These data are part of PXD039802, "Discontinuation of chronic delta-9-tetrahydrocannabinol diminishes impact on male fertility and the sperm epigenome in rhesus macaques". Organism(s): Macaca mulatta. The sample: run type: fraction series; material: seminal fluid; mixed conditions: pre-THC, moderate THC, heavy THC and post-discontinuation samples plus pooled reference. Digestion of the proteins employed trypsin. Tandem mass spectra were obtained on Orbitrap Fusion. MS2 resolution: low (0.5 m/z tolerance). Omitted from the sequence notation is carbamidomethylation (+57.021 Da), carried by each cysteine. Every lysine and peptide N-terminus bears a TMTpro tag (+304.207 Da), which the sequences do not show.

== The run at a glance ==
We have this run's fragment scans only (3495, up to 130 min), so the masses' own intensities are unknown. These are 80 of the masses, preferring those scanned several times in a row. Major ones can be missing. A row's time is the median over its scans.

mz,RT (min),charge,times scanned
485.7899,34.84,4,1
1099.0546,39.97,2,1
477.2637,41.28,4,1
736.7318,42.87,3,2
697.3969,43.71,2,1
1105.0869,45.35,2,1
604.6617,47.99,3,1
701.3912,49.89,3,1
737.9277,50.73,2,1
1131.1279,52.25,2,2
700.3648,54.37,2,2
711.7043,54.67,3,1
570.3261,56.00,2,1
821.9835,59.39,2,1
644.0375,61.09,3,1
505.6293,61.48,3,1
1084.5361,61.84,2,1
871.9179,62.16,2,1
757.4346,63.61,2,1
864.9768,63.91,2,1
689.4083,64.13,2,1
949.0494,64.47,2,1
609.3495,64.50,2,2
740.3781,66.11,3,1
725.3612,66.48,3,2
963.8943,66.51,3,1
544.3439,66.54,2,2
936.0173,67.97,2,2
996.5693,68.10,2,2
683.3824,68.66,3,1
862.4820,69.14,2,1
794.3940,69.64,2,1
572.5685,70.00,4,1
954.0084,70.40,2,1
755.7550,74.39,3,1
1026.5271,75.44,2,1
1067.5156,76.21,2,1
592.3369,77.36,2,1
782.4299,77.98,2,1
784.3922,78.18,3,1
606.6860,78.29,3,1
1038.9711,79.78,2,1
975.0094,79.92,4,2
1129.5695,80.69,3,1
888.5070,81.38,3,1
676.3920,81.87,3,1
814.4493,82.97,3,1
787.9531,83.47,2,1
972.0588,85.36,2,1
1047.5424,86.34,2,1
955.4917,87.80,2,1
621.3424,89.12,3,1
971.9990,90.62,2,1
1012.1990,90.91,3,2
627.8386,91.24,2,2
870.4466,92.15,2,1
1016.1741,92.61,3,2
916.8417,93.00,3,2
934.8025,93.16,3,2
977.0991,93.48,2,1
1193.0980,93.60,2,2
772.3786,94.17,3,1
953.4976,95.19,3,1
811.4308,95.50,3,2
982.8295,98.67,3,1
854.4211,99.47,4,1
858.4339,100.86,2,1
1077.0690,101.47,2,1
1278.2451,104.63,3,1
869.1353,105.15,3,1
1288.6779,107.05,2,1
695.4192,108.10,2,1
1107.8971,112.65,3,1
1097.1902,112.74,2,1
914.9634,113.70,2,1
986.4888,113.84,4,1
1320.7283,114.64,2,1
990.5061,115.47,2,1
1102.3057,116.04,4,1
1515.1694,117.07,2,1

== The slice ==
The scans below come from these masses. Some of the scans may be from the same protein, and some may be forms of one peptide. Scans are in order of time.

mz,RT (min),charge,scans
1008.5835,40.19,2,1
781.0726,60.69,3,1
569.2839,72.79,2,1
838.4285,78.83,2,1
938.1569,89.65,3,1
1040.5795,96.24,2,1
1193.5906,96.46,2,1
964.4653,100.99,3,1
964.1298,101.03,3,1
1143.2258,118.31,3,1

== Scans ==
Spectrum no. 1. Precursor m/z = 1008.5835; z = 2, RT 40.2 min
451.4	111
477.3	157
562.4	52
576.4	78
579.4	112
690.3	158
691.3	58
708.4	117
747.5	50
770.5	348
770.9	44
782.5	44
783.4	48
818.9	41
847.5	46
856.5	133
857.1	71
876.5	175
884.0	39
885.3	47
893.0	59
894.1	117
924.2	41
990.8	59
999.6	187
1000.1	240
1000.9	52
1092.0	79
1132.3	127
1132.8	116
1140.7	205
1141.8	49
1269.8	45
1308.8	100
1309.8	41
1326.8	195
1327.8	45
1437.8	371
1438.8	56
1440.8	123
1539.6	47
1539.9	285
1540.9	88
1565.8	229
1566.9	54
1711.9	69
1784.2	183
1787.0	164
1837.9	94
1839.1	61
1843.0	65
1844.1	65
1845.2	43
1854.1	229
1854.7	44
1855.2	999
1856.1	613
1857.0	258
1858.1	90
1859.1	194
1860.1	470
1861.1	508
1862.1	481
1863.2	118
Top hit: GDVNGEKEQK
Probability correct: 99%
Identified fragments: 451.4 = y1 +K | 579.4 = y2 +Q | 708.4 = y3 +E | 1140.7 = y4 +K | 1269.8 = y5 +E | 1326.8 = y6 +G | 1440.8 = y7 +N | 1539.9 = y8 +V | 770.5 = y8++ | 477.3 = b2 +GD | 576.4 = b3 +V | 690.3 = b4 +N | 747.5 = b5 +G | 876.5 = b6 +E | 1437.8 = b8 +KE | 1565.8 = b9 +Q | 783.4 = b9++ | 562.4 = y2-NH3 | 1308.8 = b7 or y6-H2O | 999.6 = precursor-H2O++ | 1141.8 = y4 iso1 | 1327.8 = y6 iso1 | 1438.8 = b8 iso1 | 1540.9 = y8 iso1 | 1566.9 = b9 iso1

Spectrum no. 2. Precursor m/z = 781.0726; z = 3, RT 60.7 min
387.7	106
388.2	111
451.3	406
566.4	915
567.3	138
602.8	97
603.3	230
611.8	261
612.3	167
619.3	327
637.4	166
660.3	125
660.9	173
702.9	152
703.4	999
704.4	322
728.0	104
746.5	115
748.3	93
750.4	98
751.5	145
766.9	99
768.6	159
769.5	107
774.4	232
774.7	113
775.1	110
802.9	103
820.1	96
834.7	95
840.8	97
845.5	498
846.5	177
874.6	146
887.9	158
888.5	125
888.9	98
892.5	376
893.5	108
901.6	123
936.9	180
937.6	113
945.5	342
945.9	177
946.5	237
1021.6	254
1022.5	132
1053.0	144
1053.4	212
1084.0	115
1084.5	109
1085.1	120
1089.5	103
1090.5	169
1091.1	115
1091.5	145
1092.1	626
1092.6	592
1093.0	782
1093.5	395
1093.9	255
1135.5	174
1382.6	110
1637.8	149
Top hit: NSLCIENSCIAAHDK at M+1
Probability correct: 99%
Identified fragments: 451.3 = y1 +K | 566.4 = y2 +D | 703.4 = y3 +H | 774.4 = y4 +A | 387.7 = y4++ | 845.5 = y5 +A | 660.3 = y9++ | 619.3 = b3 +NSL | 892.5 = b5 +CI | 1021.6 = b6 +E | 1135.5 = b7 +N | 611.8 = b8++ +S | 1382.6 = b9 +C | 748.3 = b10++ +I | 1637.8 = b12 +AA | 887.9 = b13++ +H | 945.5 = b14++ +D | 567.3 = y2 iso1 | 704.4 = y3 iso1 | 846.5 = y5 iso1 | 893.5 = b5 iso1 | 1022.5 = b6 iso1

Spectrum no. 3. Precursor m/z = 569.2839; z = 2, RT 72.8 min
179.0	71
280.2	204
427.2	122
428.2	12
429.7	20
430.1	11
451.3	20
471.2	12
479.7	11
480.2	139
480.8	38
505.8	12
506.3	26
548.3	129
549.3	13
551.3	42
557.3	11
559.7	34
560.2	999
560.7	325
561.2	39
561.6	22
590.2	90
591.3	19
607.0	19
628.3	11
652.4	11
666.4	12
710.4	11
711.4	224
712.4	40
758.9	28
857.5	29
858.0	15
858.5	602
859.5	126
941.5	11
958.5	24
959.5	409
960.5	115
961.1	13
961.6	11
Top hit: GSVYFTC
Probability correct: 95%
Identified fragments: 179.0 = y1 +C | 280.2 = y2 +T | 427.2 = y3 +F | 590.2 = y4 +Y | 548.3 = b3 +GSV | 711.4 = b4 +Y | 858.5 = b5 +F | 959.5 = b6 +T | 560.2 = precursor-H2O++ | 428.2 = y3 iso1 | 549.3 = b3 iso1 | 591.3 = y4 iso1 | 712.4 = b4 iso1 | 859.5 = b5 iso1 | 960.5 = b6 iso1

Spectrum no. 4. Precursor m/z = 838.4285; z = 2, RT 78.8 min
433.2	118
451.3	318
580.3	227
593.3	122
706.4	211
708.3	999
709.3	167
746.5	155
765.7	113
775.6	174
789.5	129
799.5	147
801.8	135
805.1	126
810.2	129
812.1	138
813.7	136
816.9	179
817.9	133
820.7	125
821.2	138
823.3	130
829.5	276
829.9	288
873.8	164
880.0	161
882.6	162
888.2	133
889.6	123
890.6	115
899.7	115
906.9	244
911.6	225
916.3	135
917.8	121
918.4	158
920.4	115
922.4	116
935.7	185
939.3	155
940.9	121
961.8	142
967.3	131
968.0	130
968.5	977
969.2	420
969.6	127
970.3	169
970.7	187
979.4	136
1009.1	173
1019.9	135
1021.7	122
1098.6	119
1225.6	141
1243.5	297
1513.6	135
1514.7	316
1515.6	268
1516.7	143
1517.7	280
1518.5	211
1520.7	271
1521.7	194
Top hit: QCIFDQELYR
Probability correct: 99%
Identified fragments: 451.3 = y3 +LYR | 580.3 = y4 +E | 708.3 = y5 +Q | 823.3 = y6 +D | 1243.5 = y9 +CIF | 433.2 = b1 +Q | 593.3 = b2 +C | 706.4 = b3 +I | 968.5 = b5 +FD | 1225.6 = b7 +QE | 829.5 = precursor-H2O++ | 709.3 = y5 iso1

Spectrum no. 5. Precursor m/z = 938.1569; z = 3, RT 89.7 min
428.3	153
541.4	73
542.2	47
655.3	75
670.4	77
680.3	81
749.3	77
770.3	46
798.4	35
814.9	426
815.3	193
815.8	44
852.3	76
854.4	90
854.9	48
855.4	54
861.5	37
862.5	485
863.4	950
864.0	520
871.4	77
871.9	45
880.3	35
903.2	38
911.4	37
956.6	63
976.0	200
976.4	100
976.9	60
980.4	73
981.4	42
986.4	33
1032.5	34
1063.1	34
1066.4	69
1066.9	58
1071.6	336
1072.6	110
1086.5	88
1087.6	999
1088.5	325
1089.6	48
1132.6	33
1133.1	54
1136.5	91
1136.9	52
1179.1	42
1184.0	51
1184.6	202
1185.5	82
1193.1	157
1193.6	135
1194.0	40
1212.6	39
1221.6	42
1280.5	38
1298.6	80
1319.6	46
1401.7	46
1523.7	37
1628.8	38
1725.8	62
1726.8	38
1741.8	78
Top hit: VQGCLPQPGCNLLN(deam)GTQEIGPVR
Probability correct: 98%
Identified fragments: 428.3 = y4 | 541.4 = y5 +I | 670.4 = y6 +E | 798.4 = y7 +Q | 956.6 = y9 +GT | 1071.6 = y10 +N(deam) | 1725.8 = y16 | 863.4 = y16++ | 976.0 = y18++ +PQ | 1032.5 = y19++ +L | 749.3 = b4 | 862.5 = b5 +L | 1087.6 = b7 +PQ | 1401.7 = b10 +PGC | 1741.8 = b13 +NLL | 871.4 = b13++ | 1136.5 = b18++ | 1193.1 = b19++ +I | 1221.6 = b20++ +G | 1319.6 = b22++ +PV | 854.4 = y16-H2O++ | 1063.1 = b17-H2O++ | 1184.0 = b19-H2O++ | 1212.6 = b20-H2O++ | 814.9 = y15++ or b12++ | 1184.6 = y11 or b8 | 1072.6 = y10 iso1 | 1088.5 = b7 iso1 | 1726.8 = y16 iso1

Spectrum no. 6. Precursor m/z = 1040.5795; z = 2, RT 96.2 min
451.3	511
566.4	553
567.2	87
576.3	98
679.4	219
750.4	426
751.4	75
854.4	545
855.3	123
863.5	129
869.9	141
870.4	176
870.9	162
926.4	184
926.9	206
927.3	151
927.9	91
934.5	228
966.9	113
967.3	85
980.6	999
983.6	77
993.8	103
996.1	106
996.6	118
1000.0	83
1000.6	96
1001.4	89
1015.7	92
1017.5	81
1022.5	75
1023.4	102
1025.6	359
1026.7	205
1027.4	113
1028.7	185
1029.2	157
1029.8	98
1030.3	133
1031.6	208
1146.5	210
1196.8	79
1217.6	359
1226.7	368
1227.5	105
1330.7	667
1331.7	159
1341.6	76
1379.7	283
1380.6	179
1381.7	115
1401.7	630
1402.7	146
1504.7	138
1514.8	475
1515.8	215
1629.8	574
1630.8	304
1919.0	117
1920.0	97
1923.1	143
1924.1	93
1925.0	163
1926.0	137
Top hit: GTIYDYEAIALN(deam)K
Probability correct: 99%
Identified fragments: 451.3 = y1 +K | 566.4 = y2 +N(deam) | 679.4 = y3 +L | 750.4 = y4 +A | 863.5 = y5 +I | 934.5 = y6 +A | 1226.7 = y8 +YE | 1341.6 = y9 +D | 1504.7 = y10 +Y | 576.3 = b3 +GTI | 854.4 = b5 +YD | 1017.5 = b6 +Y | 1146.5 = b7 +E | 1217.6 = b8 +A | 1330.7 = b9 +I | 1401.7 = b10 +A | 1514.8 = b11 +L | 1629.8 = b12 +N(deam) | 1031.6 = precursor-H2O++ | 567.2 = y2 iso1 | 751.4 = y4 iso1 | 855.3 = b5 iso1 | 1227.5 = y8 iso1 | 1331.7 = b9 iso1 | 1402.7 = b10 iso1 | 1515.8 = b11 iso1 | 1630.8 = b12 iso1

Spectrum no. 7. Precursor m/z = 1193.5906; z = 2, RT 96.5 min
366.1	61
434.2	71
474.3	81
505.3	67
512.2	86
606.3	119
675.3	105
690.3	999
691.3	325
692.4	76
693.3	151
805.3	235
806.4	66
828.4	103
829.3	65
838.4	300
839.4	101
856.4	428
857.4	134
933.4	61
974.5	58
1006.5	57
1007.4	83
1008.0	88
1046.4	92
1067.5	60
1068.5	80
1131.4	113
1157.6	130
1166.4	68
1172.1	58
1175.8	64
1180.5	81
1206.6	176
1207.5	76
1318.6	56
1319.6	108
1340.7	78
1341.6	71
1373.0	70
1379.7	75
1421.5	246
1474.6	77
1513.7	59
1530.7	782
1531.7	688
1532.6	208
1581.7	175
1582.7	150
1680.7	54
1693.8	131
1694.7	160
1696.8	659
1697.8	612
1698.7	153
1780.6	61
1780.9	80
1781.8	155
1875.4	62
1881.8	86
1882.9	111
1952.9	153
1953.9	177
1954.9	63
Top hit: EATSYPNLCLQN(deam)SEWLR
Probability correct: 98%
Identified fragments: 474.3 = y3 +WLR | 690.3 = y5 +SE | 805.3 = y6 +N(deam) | 933.4 = y7 +Q | 1046.4 = y8 +L | 1206.6 = y9 +C | 1319.6 = y10 +L | 1530.7 = y12 +PN | 1693.8 = y13 +Y | 1780.9 = y14 +S | 1881.8 = y15 +T | 1952.9 = y16 +A | 434.2 = b1 +E | 505.3 = b2 +A | 606.3 = b3 +T | 693.3 = b4 +S | 856.4 = b5 +Y | 1067.5 = b7 +PN | 1180.5 = b8 +L | 1340.7 = b9 +C | 1581.7 = b11 +LQ | 1696.8 = b12 +N(deam) | 1513.7 = y12-NH3 | 675.3 = b4-H2O | 838.4 = b5-H2O | 828.4 = a5 | 691.3 = y5 iso1 | 806.4 = y6 iso1 | 839.4 = b5-H2O iso1 | 857.4 = b5 iso1 | 1207.5 = y9 iso1 | 1341.6 = b9 iso1 | 1531.7 = y12 iso1 | 1582.7 = b11 iso1 | 1694.7 = y13 iso1 | 1697.8 = b12 iso1 | 1882.9 = y15 iso1 | 1953.9 = y16 iso1

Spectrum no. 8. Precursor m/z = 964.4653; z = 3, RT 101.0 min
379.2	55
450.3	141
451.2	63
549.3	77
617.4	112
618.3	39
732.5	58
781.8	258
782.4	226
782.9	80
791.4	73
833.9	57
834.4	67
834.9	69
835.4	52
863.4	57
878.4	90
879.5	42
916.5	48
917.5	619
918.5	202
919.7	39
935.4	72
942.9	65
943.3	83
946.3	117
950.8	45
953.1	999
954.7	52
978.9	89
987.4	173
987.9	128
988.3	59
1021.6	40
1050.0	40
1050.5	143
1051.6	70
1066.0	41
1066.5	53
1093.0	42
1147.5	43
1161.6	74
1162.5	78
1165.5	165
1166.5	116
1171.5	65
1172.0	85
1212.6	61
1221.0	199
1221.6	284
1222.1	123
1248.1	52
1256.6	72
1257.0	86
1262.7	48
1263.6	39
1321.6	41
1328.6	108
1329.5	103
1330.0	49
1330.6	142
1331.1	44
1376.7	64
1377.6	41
Top hit: NVVDGEPFTNWYDN(deam)GSNQVAFGR
Probability correct: 90%
Identified fragments: 379.2 = y3 +FGR | 450.3 = y4 +A | 549.3 = y5 +V | 791.4 = y7 +NQ | 878.4 = y8 +S | 935.4 = y9 +G | 1050.5 = y10 +N(deam) | 1165.5 = y11 +D | 1328.6 = y12 +Y | 987.4 = y17++ | 617.4 = b3 +NVV | 732.5 = b4 +D | 1162.5 = b8 | 782.4 = b11++ +TNW | 1172.0 = b18++ | 1221.6 = b19++ +V | 1257.0 = b20++ +A | 1330.6 = b21++ +F | 917.5 = y9-H2O | 1147.5 = y11-H2O | 1212.6 = b19-H2O++ | 1248.1 = b20-H2O++ | 618.3 = b3 iso1 | 879.5 = y8 iso1 | 1051.6 = y10 iso1 | 1166.5 = y11 iso1 | 1329.5 = y12 iso1

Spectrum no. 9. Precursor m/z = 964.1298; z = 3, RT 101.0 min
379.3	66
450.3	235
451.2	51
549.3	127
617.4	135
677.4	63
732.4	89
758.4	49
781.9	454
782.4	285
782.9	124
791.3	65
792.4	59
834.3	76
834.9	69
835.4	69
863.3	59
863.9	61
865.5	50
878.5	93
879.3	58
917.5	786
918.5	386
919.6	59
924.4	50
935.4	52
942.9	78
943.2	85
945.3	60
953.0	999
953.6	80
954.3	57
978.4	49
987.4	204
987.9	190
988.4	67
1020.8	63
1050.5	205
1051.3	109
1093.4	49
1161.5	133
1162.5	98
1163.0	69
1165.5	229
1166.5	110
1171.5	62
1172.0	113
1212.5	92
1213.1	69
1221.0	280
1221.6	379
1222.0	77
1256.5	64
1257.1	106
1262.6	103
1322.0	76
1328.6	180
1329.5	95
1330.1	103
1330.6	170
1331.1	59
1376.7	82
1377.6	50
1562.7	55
Relative to scan 8, the neutral mass is about 1.01 Da lighter. Shared peaks include scan 8's b21++, y3, y4, y5, y7, y8, y9 and y17++.
Top hit: NVVDGEPFTNWYDNGSNQVAFGR
Probability correct: 99%
Identified fragments: 379.3 = y3 +FGR | 450.3 = y4 +A | 549.3 = y5 +V | 677.4 = y6 +Q | 791.3 = y7 +N | 878.5 = y8 +S | 935.4 = y9 +G | 987.4 = y17++ | 617.4 = b3 +NVV | 732.4 = b4 +D | 781.9 = b11++ | 863.9 = b12++ +Y | 1050.5 = b16++ | 1171.5 = b18++ +NQ | 1221.0 = b19++ +V | 1257.1 = b20++ +A | 1330.6 = b21++ +F | 917.5 = y9-H2O | 1212.5 = b19-H2O++ or b19-NH3++ | 451.2 = y4 iso1 | 879.3 = y8 iso1

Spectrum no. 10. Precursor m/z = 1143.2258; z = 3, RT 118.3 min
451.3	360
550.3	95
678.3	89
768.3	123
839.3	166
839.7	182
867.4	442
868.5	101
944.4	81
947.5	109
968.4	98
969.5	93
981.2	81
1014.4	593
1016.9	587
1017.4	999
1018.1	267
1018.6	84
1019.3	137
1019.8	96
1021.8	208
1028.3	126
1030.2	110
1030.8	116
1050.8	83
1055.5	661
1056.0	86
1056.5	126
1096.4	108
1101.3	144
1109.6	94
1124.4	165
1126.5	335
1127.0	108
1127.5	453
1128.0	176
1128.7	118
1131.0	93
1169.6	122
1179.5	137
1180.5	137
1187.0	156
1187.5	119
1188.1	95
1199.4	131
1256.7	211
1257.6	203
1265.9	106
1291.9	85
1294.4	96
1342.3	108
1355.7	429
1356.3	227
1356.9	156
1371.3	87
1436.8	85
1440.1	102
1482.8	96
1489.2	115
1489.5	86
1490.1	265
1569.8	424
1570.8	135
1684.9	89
Top hit: YSNVVFLEVDVDDCQDVASECEVK
Probability correct: 99%
Identified fragments: 451.3 = y1 +K | 550.3 = y2 +V | 839.3 = y4 +CE | 968.4 = y5 +E | 1055.5 = y6 +S | 1126.5 = y7 +A | 768.3 = b4 | 867.4 = b5 +V | 1014.4 = b6 +F | 1127.5 = b7 +L | 1256.7 = b8 +E | 1355.7 = b9 +V | 1569.8 = b11 +DV | 1684.9 = b12 +D | 1187.0 = b18++ | 1489.2 = b23++ | 1371.3 = y21-H2O++ | 1109.6 = b7-H2O or y7-NH3 | 868.5 = b5 iso1 | 1257.6 = b8 iso1 | 1570.8 = b11 iso1

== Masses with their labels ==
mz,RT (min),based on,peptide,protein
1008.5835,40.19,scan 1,GDVNGEKEQK,GPX5
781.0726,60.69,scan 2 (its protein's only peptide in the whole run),NSLCIENSCIAAHDK at M+1,TGFBI (rests on one peptide)
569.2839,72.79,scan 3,GSVYFTC,ELSPBP1
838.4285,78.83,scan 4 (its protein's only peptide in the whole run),QCIFDQELYR,LAMC2 (rests on one peptide)
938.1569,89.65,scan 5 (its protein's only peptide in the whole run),VQGCLPQPGCNLLN(deam)GTQEIGPVR,CD177 (rests on one peptide)
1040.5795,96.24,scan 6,GTIYDYEAIALN(deam)K,GPX5
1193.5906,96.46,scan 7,EATSYPNLCLQN(deam)SEWLR,CES5A
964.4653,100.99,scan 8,NVVDGEPFTNWYDN(deam)GSNQVAFGR,AMY2B (or a close relative)
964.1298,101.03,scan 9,NVVDGEPFTNWYDNGSNQVAFGR,AMY2B (or a close relative)
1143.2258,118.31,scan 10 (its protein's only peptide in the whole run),YSNVVFLEVDVDDCQDVASECEVK,TXN (rests on one peptide)

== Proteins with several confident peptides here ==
- Scans 1 and 6: 2 peptides of Glutathione peroxidase (GPX5, F6Q074). These scans cover residues 38-50 and 138-147 of its 221 residues.